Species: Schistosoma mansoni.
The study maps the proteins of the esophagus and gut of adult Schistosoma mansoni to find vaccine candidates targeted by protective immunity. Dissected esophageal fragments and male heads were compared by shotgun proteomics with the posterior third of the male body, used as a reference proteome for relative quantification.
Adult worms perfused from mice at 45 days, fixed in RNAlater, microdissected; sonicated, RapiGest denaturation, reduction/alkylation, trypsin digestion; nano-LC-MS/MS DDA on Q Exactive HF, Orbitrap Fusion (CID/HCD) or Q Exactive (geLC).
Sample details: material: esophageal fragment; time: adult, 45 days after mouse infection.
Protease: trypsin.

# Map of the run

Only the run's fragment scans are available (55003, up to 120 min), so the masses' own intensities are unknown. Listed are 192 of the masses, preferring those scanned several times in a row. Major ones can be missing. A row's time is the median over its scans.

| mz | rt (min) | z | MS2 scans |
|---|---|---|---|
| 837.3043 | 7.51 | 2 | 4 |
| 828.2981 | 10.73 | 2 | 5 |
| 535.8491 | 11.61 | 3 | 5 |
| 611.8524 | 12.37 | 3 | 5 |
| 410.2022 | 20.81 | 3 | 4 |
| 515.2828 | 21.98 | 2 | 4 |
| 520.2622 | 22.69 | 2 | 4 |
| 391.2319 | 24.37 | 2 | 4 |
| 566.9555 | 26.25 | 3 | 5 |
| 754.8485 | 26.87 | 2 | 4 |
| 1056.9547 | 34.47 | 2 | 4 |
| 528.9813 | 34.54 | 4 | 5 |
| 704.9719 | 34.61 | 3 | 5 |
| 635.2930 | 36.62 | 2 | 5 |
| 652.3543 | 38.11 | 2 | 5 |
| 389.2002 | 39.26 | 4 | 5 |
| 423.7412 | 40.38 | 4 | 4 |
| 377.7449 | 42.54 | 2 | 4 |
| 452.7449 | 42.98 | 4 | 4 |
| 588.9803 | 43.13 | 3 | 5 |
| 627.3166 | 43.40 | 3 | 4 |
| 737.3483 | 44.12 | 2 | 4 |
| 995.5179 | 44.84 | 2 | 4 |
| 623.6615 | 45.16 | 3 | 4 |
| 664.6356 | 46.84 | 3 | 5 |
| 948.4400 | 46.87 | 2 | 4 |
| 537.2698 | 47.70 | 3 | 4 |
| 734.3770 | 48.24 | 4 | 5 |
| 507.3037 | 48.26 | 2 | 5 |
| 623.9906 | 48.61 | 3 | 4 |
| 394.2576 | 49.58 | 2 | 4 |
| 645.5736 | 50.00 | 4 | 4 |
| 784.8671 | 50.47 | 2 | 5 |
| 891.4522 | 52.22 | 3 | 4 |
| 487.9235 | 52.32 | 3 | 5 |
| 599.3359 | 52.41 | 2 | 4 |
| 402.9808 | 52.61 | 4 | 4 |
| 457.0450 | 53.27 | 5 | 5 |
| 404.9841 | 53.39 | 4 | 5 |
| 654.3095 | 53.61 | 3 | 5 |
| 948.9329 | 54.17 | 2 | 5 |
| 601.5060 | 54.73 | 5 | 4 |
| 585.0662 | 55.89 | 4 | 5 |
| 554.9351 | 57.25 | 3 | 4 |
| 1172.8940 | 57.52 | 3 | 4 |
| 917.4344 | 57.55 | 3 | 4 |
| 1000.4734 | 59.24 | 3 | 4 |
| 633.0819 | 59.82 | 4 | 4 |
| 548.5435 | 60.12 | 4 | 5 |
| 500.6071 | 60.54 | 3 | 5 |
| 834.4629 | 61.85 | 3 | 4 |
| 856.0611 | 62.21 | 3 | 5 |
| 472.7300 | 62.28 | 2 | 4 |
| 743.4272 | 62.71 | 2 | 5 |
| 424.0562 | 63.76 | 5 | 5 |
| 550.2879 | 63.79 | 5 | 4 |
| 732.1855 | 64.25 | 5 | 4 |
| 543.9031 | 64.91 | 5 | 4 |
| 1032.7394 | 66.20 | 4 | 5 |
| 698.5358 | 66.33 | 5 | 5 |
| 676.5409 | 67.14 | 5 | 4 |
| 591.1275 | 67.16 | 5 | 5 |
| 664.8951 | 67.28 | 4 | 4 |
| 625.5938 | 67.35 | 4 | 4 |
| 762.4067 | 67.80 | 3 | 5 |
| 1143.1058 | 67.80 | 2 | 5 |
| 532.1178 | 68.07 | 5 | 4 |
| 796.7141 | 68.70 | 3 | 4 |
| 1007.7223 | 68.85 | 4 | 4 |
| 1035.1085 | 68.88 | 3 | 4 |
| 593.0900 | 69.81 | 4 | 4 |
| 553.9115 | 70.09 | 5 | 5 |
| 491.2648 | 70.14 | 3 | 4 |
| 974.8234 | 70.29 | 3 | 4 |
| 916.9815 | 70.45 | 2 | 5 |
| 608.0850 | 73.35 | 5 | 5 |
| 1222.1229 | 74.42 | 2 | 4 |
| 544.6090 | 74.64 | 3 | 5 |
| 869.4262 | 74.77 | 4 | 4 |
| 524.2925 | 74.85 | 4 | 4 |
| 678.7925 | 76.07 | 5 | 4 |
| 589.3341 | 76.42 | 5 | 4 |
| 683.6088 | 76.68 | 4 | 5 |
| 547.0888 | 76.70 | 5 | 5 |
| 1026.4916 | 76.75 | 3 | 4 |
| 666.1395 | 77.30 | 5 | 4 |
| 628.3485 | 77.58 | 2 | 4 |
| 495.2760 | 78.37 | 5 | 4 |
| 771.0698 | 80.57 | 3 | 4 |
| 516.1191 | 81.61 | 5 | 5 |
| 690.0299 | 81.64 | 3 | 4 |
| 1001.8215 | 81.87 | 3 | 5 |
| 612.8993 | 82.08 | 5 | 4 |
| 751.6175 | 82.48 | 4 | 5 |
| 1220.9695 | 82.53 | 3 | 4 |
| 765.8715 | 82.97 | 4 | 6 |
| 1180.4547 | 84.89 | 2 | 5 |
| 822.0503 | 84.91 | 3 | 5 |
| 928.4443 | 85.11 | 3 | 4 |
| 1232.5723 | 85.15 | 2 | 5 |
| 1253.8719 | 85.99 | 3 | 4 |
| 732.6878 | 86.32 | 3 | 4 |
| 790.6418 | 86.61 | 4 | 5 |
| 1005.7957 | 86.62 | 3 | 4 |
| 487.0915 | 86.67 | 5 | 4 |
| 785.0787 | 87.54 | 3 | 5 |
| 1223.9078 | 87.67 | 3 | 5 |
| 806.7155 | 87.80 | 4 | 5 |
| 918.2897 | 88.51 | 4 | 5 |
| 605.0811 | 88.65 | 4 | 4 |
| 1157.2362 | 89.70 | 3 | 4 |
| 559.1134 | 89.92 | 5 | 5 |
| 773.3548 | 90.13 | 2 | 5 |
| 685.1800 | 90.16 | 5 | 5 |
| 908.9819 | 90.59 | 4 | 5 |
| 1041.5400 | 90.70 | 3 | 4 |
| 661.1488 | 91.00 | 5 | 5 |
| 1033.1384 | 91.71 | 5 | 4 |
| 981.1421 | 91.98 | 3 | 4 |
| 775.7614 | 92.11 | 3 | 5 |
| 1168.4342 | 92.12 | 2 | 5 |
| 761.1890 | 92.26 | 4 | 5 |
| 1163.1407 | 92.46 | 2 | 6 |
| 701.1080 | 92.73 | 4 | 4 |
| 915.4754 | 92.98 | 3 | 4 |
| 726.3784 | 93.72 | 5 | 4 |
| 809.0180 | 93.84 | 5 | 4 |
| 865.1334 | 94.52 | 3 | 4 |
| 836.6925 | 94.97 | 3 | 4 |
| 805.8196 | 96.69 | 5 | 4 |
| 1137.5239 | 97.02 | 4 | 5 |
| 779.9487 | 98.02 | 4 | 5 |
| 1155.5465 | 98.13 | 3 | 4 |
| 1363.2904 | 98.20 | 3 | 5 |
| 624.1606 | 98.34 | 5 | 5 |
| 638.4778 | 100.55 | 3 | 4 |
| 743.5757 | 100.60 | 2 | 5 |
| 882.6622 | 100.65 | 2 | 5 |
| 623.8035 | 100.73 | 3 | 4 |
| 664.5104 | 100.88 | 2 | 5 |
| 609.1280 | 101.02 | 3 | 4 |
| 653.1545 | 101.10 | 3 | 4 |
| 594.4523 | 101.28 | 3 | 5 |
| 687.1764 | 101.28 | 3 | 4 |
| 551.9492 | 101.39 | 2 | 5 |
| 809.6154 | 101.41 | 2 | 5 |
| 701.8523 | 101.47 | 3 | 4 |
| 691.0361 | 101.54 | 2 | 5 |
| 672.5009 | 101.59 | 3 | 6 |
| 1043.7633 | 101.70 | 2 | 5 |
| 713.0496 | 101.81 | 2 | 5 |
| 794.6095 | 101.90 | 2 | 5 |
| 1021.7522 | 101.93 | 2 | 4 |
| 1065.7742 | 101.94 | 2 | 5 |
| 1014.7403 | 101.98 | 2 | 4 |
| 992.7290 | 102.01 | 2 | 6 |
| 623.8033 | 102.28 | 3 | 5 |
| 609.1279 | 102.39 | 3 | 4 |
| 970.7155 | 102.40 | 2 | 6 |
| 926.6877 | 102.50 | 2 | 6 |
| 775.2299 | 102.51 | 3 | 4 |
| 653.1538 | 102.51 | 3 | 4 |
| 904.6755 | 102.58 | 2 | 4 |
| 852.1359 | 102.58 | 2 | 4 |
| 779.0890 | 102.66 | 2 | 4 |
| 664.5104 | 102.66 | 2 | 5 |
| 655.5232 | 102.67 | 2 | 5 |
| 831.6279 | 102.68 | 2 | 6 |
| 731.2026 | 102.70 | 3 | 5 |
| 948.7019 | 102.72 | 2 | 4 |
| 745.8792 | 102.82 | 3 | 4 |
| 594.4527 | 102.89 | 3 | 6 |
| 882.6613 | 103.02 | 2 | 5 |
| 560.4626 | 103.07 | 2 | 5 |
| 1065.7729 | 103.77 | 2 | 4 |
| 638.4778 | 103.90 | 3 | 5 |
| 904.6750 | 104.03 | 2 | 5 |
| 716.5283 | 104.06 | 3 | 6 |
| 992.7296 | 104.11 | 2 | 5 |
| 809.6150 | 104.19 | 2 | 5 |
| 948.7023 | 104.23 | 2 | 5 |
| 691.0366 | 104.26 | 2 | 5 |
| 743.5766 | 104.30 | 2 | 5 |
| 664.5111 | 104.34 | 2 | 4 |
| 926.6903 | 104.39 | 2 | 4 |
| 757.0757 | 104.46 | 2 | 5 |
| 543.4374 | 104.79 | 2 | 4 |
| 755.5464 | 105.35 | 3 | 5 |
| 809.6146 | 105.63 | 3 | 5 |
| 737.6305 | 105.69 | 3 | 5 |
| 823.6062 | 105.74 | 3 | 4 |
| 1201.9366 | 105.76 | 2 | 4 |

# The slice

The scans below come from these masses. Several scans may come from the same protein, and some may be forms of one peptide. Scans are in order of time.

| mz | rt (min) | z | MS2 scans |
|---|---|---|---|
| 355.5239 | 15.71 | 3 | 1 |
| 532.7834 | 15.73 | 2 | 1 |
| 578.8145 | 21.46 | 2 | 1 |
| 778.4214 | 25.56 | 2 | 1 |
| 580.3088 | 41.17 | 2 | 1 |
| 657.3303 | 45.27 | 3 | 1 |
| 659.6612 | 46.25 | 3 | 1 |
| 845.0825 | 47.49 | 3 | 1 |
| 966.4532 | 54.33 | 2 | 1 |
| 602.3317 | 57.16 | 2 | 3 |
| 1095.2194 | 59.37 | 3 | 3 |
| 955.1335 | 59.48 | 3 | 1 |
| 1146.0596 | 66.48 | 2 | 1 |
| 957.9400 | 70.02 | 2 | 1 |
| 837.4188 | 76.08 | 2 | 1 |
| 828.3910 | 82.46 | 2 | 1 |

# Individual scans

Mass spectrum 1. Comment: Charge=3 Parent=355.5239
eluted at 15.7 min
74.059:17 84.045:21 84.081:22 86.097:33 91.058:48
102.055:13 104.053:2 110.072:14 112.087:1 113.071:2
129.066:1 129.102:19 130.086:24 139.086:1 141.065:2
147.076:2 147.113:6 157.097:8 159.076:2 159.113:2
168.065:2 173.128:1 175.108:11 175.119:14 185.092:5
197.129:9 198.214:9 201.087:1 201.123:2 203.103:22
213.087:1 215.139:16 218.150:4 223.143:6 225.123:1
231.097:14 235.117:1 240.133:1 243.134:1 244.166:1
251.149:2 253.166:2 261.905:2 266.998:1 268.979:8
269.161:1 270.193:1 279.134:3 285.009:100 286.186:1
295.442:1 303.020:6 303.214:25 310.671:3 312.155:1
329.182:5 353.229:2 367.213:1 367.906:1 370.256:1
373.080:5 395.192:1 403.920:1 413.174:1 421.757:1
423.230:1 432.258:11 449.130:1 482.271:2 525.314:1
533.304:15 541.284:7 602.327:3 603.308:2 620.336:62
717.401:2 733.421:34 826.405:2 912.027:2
Annotated peaks: 175.119 y1, 303.214 y2, 432.258 y3, 533.304 y4, 620.336 y5, 310.671 y5++, 733.421 y6, 367.213 y6++, 203.103 b2, 286.186 y2-NH3, 602.327 y5-H2O, 603.308 y5-NH3, 185.092 b2-H2O, 74.059 a1, 175.108 a2, 84.045 imm(E-H2O), 84.081 imm(K-NH3), 86.097 imm(L/I), 102.055 imm(E), 112.087 imm(R-NH3)
Possible sequences:
1. TTELSTEKR (firm, 99%)

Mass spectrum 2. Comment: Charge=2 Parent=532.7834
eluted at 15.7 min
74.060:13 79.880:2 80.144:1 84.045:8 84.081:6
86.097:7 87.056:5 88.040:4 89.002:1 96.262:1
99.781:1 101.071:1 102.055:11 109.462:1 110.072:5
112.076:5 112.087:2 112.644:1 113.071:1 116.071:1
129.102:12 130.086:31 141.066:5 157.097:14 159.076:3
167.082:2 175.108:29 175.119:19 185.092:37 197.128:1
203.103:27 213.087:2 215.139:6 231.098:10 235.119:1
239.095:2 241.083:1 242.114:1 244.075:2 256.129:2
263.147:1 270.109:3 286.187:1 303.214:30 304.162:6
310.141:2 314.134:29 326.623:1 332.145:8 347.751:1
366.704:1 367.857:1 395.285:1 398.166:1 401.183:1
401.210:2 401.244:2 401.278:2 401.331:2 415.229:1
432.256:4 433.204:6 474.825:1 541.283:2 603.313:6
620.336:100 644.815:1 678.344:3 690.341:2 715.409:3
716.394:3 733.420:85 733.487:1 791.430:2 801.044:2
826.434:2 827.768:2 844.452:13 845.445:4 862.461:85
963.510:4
Same neutral mass as scan 1, at another charge and at about the same time. Recurring here: that scan's b2, y1, y2, y3, y5 and y6.
Annotated peaks: 175.119 y1, 303.214 y2, 432.256 y3, 620.336 y5, 733.420 y6, 862.461 y7, 963.510 y8, 203.103 b2, 332.145 b3, 286.187 y2-NH3, 415.229 y3-NH3, 603.313 y5-NH3, 715.409 y6-H2O, 716.394 y6-NH3, 844.452 y7-H2O, 185.092 b2-H2O, 314.134 b3-H2O, 74.060 a1, 175.108 a2, 213.087 int. TE-H2O, 231.098 int. TE, 84.045 imm(E-H2O), 84.081 imm(K-NH3), 86.097 imm(L/I), 102.055 imm(E), 112.087 imm(R-NH3)
Possible sequences:
1. TTELSTEKR (firm, 99%)

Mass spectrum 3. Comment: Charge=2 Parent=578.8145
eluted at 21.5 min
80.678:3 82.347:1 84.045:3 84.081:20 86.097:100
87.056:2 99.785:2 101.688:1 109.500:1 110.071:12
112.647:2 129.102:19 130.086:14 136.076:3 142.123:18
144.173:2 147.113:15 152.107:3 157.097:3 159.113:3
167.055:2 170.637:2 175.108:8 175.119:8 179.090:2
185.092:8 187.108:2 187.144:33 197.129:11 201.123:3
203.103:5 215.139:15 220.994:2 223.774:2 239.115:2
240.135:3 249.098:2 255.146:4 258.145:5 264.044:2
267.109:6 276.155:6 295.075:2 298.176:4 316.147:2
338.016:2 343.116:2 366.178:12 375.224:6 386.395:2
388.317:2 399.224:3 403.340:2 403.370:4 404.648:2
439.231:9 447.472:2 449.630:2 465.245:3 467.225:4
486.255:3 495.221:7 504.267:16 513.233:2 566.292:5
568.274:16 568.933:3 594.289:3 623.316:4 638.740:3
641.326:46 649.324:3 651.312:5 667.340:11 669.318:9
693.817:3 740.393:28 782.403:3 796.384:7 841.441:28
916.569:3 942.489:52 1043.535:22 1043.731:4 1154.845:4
Annotated peaks: 147.113 y1, 276.155 y2, 375.224 y3, 504.267 y4, 641.326 y5, 740.393 y6, 841.441 y7, 942.489 y8, 1043.535 y9, 215.139 b2, 782.403 b7, 129.102 y1-H2O, 130.086 y1-NH3, 258.145 y2-H2O, 486.255 y4-H2O, 623.316 y5-H2O, 197.129 b2-H2O, 298.176 b3-H2O, 399.224 b4-H2O, 187.144 a2, 175.108 int. TT-CO, 185.092 int. TT-H2O, 201.123 int. TV, 203.103 int. TT, 239.115 int. HE-CO, 249.098 int. HE-H2O, 267.109 int. HE, 366.178 int. VHE, 439.231 int. TTVH, 465.245 int. VHEV, 467.225 int. TVHE, 495.221 int. HEVE, 84.045 imm(E-H2O), 84.081 imm(K-NH3), 86.097 imm(L/I), 110.071 imm(H)
Possible sequences:
1. ITTTVHEVEK (firm, 99%)

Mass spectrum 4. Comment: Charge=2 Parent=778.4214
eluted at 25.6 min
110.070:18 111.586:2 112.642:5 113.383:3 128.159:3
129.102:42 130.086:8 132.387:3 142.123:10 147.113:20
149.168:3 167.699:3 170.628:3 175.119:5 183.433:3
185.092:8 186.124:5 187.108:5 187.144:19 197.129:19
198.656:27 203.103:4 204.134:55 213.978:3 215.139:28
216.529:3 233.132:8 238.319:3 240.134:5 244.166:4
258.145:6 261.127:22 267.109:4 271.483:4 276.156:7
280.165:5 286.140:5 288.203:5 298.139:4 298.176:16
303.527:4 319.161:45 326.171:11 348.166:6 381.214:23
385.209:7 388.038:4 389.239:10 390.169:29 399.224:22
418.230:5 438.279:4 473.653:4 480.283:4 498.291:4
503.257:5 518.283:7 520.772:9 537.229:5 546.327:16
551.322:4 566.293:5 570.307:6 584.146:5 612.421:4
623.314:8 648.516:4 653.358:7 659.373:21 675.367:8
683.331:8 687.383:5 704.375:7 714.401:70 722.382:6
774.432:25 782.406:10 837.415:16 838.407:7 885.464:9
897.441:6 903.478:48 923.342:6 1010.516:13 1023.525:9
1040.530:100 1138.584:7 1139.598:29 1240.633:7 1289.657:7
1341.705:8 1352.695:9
Relative to scan 3, this peptide measures about 399.21 Da heavier. Recurring here: scan 3's b2, b7 and y1. Shifted by that mass: that scan's y2 to 675.367 (y6 here), y3 to 774.432 (y7 here), y4 to 903.478 (y8 here), y5 to 1040.530 (y9 here), y6 to 1139.598 (y10 here).
Annotated peaks: 147.113 y1, 204.134 y2, 319.161 y3, 418.230 y4, 546.327 y5, 675.367 y6, 774.432 y7, 903.478 y8, 1040.530 y9, 520.772 y9++, 1139.598 y10, 570.307 y10++, 1341.705 y12, 215.139 b2, 653.358 b6, 782.406 b7, 1010.516 b9, 1352.695 b12, 129.102 y1-H2O, 130.086 y1-NH3, 186.124 y2-H2O, 187.108 y2-NH3, 885.464 y8-H2O, 197.129 b2-H2O, 298.176 b3-H2O, 399.224 b4-H2O, 498.291 b5-H2O, 187.144 a2, 185.092 int. TT-H2O, 203.103 int. TT, 240.134 int. EK-H2O, 258.145 int. EK, 267.109 int. HE, 110.070 imm(H)
Possible sequences:
1. ITTTVHEVEKVDGK (firm, 99%)

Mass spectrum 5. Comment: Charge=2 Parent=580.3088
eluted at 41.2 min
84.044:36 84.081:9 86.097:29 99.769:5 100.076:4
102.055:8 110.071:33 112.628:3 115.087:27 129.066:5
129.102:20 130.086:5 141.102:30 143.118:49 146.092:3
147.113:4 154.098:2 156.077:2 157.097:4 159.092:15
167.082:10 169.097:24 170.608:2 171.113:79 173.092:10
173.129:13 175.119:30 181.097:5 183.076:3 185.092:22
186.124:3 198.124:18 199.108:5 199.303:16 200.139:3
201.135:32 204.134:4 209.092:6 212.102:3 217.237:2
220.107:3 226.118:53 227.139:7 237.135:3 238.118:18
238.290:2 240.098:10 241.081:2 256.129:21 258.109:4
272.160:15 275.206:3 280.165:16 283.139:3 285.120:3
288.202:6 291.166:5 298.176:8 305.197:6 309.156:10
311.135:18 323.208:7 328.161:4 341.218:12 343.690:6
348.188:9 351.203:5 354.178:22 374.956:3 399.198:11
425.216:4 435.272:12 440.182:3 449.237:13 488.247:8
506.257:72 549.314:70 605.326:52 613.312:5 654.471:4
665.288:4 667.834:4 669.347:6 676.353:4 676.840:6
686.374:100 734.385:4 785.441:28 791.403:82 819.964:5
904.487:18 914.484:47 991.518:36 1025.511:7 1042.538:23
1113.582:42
Annotated peaks: 147.113 y1, 204.134 y2, 291.166 y3, 348.188 y4, 449.237 y5, 506.257 y6, 605.326 y7, 791.403 y8, 904.487 y9, 991.518 y10, 169.097 b2, 256.129 b3, 129.102 y1-H2O, 130.086 y1-NH3, 186.124 y2-H2O, 488.247 y6-H2O, 238.118 b3-H2O, 351.203 b4-H2O, 141.102 a2, 280.165 int. PSI-H2O, 298.176 int. PSI, 84.081 imm(K-NH3), 86.097 imm(L/I), 159.092 imm(W)
Possible sequences:
1. APSIWVGTGSGK (firm, 99%)

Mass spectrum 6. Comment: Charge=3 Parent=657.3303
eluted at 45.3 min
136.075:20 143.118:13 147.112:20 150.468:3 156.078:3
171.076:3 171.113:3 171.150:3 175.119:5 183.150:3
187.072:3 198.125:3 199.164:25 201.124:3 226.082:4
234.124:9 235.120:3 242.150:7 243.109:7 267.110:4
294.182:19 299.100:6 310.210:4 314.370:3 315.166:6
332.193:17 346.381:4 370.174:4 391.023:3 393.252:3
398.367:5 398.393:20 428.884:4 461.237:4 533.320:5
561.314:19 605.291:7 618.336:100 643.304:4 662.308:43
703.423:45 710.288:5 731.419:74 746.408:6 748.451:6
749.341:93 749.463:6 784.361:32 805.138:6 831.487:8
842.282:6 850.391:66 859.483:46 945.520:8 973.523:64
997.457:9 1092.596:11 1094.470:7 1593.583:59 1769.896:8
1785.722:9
Annotated peaks: 147.112 y1, 332.193 y3, 461.237 y4, 605.291 y6, 662.308 y7, 749.341 y8, 850.391 y9, 997.457 y10, 561.314 b5, 618.336 b6, 731.419 b7, 859.483 b8, 973.523 b9, 201.124 y2-NH3, 315.166 y3-NH3, 1094.470 y11-NH3, 533.320 a5, 703.423 a7, 831.487 a8, 945.520 a9, 143.118 int. GL-CO, 171.113 int. GL, 187.072 int. GE, 242.150 int. LQ, 243.109 int. QN
Possible sequences:
1. RVTGFGLQNFTSGSGENAK (firm, 99%)

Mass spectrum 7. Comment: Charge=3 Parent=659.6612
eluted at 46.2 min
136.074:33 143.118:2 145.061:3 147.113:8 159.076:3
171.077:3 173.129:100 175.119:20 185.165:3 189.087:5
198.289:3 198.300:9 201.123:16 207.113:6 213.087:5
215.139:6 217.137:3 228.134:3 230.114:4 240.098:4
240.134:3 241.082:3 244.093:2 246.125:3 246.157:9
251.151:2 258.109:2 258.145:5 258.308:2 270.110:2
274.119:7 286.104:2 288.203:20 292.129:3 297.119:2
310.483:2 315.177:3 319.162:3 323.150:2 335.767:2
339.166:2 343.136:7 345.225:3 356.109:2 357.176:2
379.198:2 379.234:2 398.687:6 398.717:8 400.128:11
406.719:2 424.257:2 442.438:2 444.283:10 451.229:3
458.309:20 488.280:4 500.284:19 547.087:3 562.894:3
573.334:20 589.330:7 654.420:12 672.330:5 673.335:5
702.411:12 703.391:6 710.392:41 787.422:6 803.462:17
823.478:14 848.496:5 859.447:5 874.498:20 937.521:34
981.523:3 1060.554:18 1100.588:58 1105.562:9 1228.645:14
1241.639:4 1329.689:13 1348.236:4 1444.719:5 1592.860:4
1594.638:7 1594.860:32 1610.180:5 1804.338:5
Annotated peaks: 175.119 y1, 246.157 y2, 345.225 y3, 458.309 y4, 573.334 y5, 710.392 y6, 823.478 y7, 937.521 y8, 1100.588 y9, 1228.645 y10, 1329.689 y11, 1444.719 y12, 201.123 b2, 258.145 b3, 240.134 b3-H2O, 173.129 a2, 145.061 int. GS, 171.077 int. ST-H2O, 189.087 int. ST, 228.134 int. NI, 230.114 int. TQ, 251.151 int. IH, 292.129 int. QY, 136.074 imm(Y)
Possible sequences:
1. SIGSSTDTQYNIHDLVAR (firm, 99%)

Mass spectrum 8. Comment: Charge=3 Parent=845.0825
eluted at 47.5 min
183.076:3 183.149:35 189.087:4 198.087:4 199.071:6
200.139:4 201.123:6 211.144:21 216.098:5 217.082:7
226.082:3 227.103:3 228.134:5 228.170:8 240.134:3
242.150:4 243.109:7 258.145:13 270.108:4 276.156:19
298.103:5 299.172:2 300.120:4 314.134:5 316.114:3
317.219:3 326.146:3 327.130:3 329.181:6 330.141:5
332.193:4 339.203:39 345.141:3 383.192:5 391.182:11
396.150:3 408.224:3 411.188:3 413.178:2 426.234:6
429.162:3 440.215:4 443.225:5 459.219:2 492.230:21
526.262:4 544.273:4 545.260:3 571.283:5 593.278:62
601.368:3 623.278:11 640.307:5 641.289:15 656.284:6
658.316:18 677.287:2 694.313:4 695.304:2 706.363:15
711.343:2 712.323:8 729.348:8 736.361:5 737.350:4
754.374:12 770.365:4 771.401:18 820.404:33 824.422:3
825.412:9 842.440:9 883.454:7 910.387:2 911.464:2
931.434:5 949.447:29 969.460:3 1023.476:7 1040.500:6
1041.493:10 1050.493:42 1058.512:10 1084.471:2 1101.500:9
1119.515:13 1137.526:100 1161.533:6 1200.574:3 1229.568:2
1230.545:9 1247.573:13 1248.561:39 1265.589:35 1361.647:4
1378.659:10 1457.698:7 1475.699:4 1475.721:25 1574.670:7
Annotated peaks: 276.156 y2, 391.182 y3, 492.230 y4, 593.278 y5, 706.363 y6, 820.404 y7, 949.447 y8, 1050.493 y9, 1137.526 y10, 1265.589 y11, 1378.659 y12, 1475.721 y13, 201.123 b2, 443.225 b4, 544.273 b5, 658.316 b6, 771.401 b7, 842.440 b8, 1058.512 b10, 258.145 y2-H2O, 931.434 y8-H2O, 1119.515 y10-H2O, 1247.573 y11-H2O, 1248.561 y11-NH3, 1361.647 y12-NH3, 526.262 b5-H2O, 640.307 b6-H2O, 641.289 b6-NH3, 754.374 b7-NH3, 824.422 b8-H2O, 825.412 b8-NH3, 911.464 b9-H2O, 1040.500 b10-H2O, 1041.493 b10-NH3, 183.149 int. PL-CO, 189.087 int. ST, 198.087 int. TN-H2O, 199.071 int. SE-H2O, 200.139 int. NL-CO, 211.144 int. PL, 216.098 int. TN, 217.082 int. SE, 227.103 int. EP, 228.134 int. NL, 242.150 int. LQ, 243.109 int. NQ, 299.172 int. NLA, 314.134 int. SEP, 327.130 int. TEN-H2O, 329.181 int. TNL, 330.141 int. SNQ, 339.203 int. PLQ, 345.141 int. TEN, 426.234 int. PLQS
Possible sequences:
1. ISNQTNLASEPLQSTENITTDEK (firm, 99%)

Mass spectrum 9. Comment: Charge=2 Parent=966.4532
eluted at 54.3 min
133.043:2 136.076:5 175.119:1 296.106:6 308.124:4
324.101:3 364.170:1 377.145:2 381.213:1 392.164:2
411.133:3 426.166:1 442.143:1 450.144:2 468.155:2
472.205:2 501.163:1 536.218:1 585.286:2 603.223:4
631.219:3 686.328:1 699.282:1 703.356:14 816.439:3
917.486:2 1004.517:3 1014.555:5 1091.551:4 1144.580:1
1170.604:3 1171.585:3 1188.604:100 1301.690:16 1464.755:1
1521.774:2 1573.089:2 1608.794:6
Annotated peaks: 175.119 y1, 703.356 y6, 816.439 y7, 917.486 y8, 1004.517 y9, 1091.551 y10, 1188.604 y11, 1301.690 y12, 1464.755 y13, 1521.774 y14, 1608.794 y15, 324.101 b2, 411.133 b3, 468.155 b4, 631.219 b5, 686.328 y6-NH3, 1170.604 y11-H2O, 1171.585 y11-NH3, 450.144 b4-H2O, 133.043 a1, 296.106 a2, 603.223 a5, 308.124 int. YSG, 136.076 imm(Y)
Possible sequences:
1. C[+57.0215]YSGYLPSSTLPC[+57.0215]VATR (firm, 99%)

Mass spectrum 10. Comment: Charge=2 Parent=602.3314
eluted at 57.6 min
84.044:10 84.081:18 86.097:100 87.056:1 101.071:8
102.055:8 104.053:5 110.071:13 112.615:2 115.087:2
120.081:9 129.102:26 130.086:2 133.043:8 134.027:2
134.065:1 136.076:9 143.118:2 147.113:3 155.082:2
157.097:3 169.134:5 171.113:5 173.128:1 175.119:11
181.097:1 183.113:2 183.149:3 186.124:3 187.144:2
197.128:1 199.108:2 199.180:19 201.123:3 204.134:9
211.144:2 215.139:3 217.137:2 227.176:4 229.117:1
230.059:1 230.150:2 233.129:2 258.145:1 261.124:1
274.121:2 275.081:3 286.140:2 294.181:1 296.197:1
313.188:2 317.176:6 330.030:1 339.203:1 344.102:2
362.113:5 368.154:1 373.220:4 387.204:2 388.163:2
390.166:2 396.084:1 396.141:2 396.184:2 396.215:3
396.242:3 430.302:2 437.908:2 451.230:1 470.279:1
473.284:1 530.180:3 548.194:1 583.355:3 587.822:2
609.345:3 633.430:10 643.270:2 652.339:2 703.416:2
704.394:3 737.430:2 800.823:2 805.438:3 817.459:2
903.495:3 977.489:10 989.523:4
Annotated peaks: 147.113 y1, 204.134 y2, 430.302 y4, 703.416 y6, 817.459 y7, 977.489 y8, 227.176 b2, 387.204 b3, 129.102 y1-H2O, 130.086 y1-NH3, 186.124 y2-H2O, 199.180 a2, 344.102 int. C[+57.0215]NS-H2O, 362.113 int. C[+57.0215]NS, 388.163 int. LC[+57.0215]N, 470.279 int. WILG, 548.194 int. C[+57.0215]NSW, 84.081 imm(K-NH3), 86.097 imm(L/I), 87.056 imm(N), 133.043 imm(C(cam))
Possible sequences:
1. LLC[+57.0215]NSWILGK (firm, 99%)

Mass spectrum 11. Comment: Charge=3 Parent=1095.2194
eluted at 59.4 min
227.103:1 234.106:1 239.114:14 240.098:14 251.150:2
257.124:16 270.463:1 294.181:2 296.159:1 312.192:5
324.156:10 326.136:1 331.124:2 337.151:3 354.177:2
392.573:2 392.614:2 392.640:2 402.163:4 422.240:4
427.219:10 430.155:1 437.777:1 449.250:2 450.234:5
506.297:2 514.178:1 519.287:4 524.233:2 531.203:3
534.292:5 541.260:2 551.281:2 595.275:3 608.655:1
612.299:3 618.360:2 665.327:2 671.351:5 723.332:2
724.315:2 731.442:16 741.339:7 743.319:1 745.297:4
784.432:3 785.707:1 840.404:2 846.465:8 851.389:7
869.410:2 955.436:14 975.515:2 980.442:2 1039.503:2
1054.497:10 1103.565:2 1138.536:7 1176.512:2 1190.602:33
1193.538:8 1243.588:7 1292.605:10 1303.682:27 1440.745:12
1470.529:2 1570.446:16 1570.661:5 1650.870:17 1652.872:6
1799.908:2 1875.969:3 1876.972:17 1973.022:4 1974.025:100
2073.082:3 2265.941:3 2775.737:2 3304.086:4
Annotated peaks: 519.287 y5, 618.360 y6, 731.442 y7, 846.465 y8, 975.515 y9, 1103.565 y10, 1190.602 y11, 1303.682 y12, 1440.745 y13, 1650.870 y15, 1876.972 y17, 1974.025 y18, 2073.082 y19, 257.124 b2, 354.177 b3, 239.114 b2-H2O, 240.098 b2-NH3, 337.151 b3-NH3, 449.250 b4-H2O, 450.234 b4-NH3, 551.281 b5-NH3, 665.327 b6-H2O, 851.389 b8-NH3, 980.442 b9-NH3, 1193.538 b11-H2O, 1292.605 b12-H2O, 227.103 int. PE, 251.150 int. IH, 294.181 int. VPP, 312.192 int. PIT, 324.156 int. PPE, 331.124 int. TDN, 402.163 int. TDNA, 427.219 int. PITD, 430.155 int. DNAE, 534.292 int. PPEPI, 541.260 int. PITDN, 612.299 int. PITDNA, 671.351 int. PPEPIH
Possible sequences:
1. QQPITDNAEVDVPPEPIHLSQEDIVSSAVR (firm, 99%)

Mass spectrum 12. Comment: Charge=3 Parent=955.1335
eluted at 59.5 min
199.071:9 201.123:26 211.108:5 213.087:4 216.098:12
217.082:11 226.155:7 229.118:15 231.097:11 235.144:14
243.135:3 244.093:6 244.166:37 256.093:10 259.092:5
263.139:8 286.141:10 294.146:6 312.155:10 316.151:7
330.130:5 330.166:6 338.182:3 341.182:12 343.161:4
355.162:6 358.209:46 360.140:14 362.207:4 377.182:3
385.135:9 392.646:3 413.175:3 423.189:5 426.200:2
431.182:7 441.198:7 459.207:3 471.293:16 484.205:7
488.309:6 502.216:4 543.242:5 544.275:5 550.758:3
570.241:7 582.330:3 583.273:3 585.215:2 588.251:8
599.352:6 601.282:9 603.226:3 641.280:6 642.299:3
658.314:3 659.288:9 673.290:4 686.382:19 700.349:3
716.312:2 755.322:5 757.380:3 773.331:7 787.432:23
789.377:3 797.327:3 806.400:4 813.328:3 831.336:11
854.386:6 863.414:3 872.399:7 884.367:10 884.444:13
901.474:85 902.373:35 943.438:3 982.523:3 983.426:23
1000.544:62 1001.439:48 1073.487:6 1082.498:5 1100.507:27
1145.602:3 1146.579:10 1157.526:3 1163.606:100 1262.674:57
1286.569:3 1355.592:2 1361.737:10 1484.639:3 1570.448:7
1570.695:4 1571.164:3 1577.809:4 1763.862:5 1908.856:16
Annotated peaks: 244.166 y2, 358.209 y3, 471.293 y4, 599.352 y5, 686.382 y6, 787.432 y7, 901.474 y8, 1000.544 y9, 1163.606 y10, 1262.674 y11, 1361.737 y12, 1577.809 y14, 1763.862 y16, 229.118 b2, 330.166 b3, 459.207 b4, 588.251 b5, 659.288 b6, 716.312 b7, 831.336 b8, 902.373 b9, 1001.439 b10, 1100.507 b11, 1157.526 b12, 1286.569 b13, 226.155 y2-H2O, 341.182 y3-NH3, 582.330 y5-NH3, 884.444 y8-NH3, 982.523 y9-H2O, 1145.602 y10-H2O, 1146.579 y10-NH3, 211.108 b2-H2O, 312.155 b3-H2O, 441.198 b4-H2O, 570.241 b5-H2O, 641.280 b6-H2O, 813.328 b8-H2O, 884.367 b9-H2O, 983.426 b10-H2O, 1082.498 b11-H2O, 1355.592 b14-H2O, 1484.639 b15-H2O, 201.123 a2, 199.071 int. ES-H2O, 213.087 int. TE-H2O, 216.098 int. NT, 217.082 int. ES, 231.097 int. TE, 235.144 int. VY-CO, 244.093 int. AGD, 259.092 int. EE, 263.139 int. VY, 286.141 int. DAV, 316.151 int. SEV, 330.130 int. EEA, 343.161 int. GDAV, 360.140 int. TEE, 362.207 int. VVY, 377.182 int. YVN
Possible sequences:
1. EVTEEAGDAVVGESEVVYVNTSQINPK (firm, 99%)

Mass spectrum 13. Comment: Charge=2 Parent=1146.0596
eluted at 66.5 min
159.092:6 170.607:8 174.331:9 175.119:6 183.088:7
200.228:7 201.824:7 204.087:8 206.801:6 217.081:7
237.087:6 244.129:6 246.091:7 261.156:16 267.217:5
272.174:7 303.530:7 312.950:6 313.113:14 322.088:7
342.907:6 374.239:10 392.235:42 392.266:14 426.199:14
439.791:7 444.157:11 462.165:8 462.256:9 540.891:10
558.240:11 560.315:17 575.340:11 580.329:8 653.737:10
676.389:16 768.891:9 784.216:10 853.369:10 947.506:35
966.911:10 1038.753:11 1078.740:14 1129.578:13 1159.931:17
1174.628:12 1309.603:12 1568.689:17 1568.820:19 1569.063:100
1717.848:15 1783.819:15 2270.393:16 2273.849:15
Annotated peaks: 462.256 y4, 575.340 y5, 676.389 y6, 947.506 y9, 1174.628 y11, 246.091 b2, 462.165 b4, 444.157 b4-H2O
Possible sequences:
1. MNDTILEN[+0.9840]GQNIGDVTLDSIK (good, 85%)
2. another sequence or form (speculative, 15%)

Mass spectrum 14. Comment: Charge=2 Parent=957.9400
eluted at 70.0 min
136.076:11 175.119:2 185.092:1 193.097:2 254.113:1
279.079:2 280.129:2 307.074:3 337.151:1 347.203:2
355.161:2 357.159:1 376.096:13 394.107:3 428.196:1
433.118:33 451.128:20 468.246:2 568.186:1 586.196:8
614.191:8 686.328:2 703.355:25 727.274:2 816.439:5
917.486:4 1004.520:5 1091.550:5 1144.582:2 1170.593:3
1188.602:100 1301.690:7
Relative to scan 9, this peptide measures about 17.03 Da lighter. Shared peaks include that scan's y1, y6, y7, y8, y9, y10, y11 and y12. Moved by the same mass: scan 9's b2 to 307.074, b3 to 394.107, b4 to 451.128, b5 to 614.191.
Annotated peaks: 175.119 y1, 347.203 y3, 703.355 y6, 816.439 y7, 917.486 y8, 1004.520 y9, 1091.550 y10, 1188.602 y11, 1301.690 y12, 307.074 b2, 394.107 b3, 451.128 b4, 614.191 b5, 727.274 b6, 686.328 y6-NH3, 1170.593 y11-H2O, 376.096 b3-H2O, 433.118 b4-H2O, 279.079 a2, 586.196 a5, 185.092 int. PS, 357.159 int. PC[+57.0215]V, 428.196 int. PC[+57.0215]VA, 136.076 imm(Y)
Possible sequences:
1. C[+39.9949]YSGYLPSSTLPC[+57.0215]VATR (fair, 75%)
2. another sequence or form (speculative, 25%)

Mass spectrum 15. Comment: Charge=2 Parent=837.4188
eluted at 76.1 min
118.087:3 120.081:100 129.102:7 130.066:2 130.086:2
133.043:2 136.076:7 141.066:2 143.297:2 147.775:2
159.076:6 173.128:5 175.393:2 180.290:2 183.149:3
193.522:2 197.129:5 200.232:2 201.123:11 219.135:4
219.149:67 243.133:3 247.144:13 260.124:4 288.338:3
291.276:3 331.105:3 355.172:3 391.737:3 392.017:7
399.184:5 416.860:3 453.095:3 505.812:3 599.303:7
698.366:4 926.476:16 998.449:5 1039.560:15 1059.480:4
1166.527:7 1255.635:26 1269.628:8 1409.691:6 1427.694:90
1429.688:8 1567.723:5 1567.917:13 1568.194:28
Annotated peaks: -
Possible sequences: no confident match

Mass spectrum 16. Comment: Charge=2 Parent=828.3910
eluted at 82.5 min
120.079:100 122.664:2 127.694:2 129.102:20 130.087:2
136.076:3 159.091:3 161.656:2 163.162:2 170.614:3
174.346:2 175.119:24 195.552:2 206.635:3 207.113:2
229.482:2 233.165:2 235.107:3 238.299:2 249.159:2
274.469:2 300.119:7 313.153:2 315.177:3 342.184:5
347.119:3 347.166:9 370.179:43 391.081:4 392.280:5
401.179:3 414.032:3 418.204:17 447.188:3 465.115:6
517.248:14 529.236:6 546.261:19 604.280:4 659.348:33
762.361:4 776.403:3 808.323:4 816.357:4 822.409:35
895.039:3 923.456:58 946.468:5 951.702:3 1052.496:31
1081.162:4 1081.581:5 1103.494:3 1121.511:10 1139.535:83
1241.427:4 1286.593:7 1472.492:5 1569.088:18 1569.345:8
Annotated peaks: 175.119 y1, 347.166 y3, 418.204 y4, 546.261 y5, 659.348 y6, 822.409 y7, 923.456 y8, 1052.496 y9, 1139.535 y10, 1286.593 y11, 370.179 b3, 517.248 b4, 604.280 b5, 401.179 y4-NH3, 529.236 y5-NH3, 1121.511 y10-H2O, 816.357 b7-H2O, 342.184 a3, 207.113 int. FS-CO, 235.107 int. FS, 120.079 imm(F), 136.076 imm(Y)
Possible sequences:
1. C[+39.9949]LLFSETYIQAGDR (fair, 70%)
2. another sequence or form (speculative, 30%)

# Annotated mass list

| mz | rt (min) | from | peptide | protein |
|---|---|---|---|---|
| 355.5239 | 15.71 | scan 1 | TTELSTEKR | LLGL domain-containing protein (A0A5K4FD99) |
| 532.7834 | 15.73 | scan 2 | TTELSTEKR | LLGL domain-containing protein (A0A5K4FD99) |
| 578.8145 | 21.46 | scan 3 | ITTTVHEVEK | LLGL domain-containing protein (A0A5K4FD99) |
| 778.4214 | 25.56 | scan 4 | ITTTVHEVEKVDGK | LLGL domain-containing protein (A0A5K4FD99) |
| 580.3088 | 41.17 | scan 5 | APSIWVGTGSGK | LLGL domain-containing protein (A0A5K4FD99) |
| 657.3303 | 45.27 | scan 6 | RVTGFGLQNFTSGSGENAK | LLGL domain-containing protein (A0A5K4FD99) |
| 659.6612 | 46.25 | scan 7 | SIGSSTDTQYNIHDLVAR | Gamma-tubulin complex component (A0A5K4FDB7) |
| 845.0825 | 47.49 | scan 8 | ISNQTNLASEPLQSTENITTDEK | LLGL domain-containing protein (A0A5K4FD99) |
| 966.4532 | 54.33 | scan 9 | C[+57.0215]YSGYLPSSTLPC[+57.0215]VATR | LLGL domain-containing protein (A0A5K4FD99) |
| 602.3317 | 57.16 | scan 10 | LLC[+57.0215]NSWILGK | Gamma-tubulin complex component (A0A5K4FDB7) |
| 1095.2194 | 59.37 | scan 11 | QQPITDNAEVDVPPEPIHLSQEDIVSSAVR | LLGL domain-containing protein (A0A5K4FD99) |
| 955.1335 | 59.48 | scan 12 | EVTEEAGDAVVGESEVVYVNTSQINPK | LLGL domain-containing protein (A0A5K4FD99) |
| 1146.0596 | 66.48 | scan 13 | MNDTILEN[+0.9840]GQNIGDVTLDSIK | LLGL domain-containing protein (A0A5K4FD99) |
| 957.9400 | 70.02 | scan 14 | C[+39.9949]YSGYLPSSTLPC[+57.0215]VATR (uncertain) | LLGL domain-containing protein (A0A5K4FD99), if the peptide is right |
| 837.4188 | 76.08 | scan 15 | not assigned | - |
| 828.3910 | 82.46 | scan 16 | C[+39.9949]LLFSETYIQAGDR (uncertain) | LLGL domain-containing protein (A0A5K4FD99), if the peptide is right |

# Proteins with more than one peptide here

- Scans 1, 2, 3, 4, 5, 6, 8, 9, 11, 12 and 13: 10 peptides of LLGL domain-containing protein (A0A5K4FD99). These scans cover residues 944-973, 988-999, 1148-1193, 1223-1239, 1304-1326, 1344-1364, 1378-1386 and 1394-1407 of its 1431 residues. Scans 14 and 16 may belong here too.
- Scans 7 and 10: 2 peptides of Gamma-tubulin complex component (A0A5K4FDB7). These scans cover residues 42-59 and 705-714 of its 992 residues.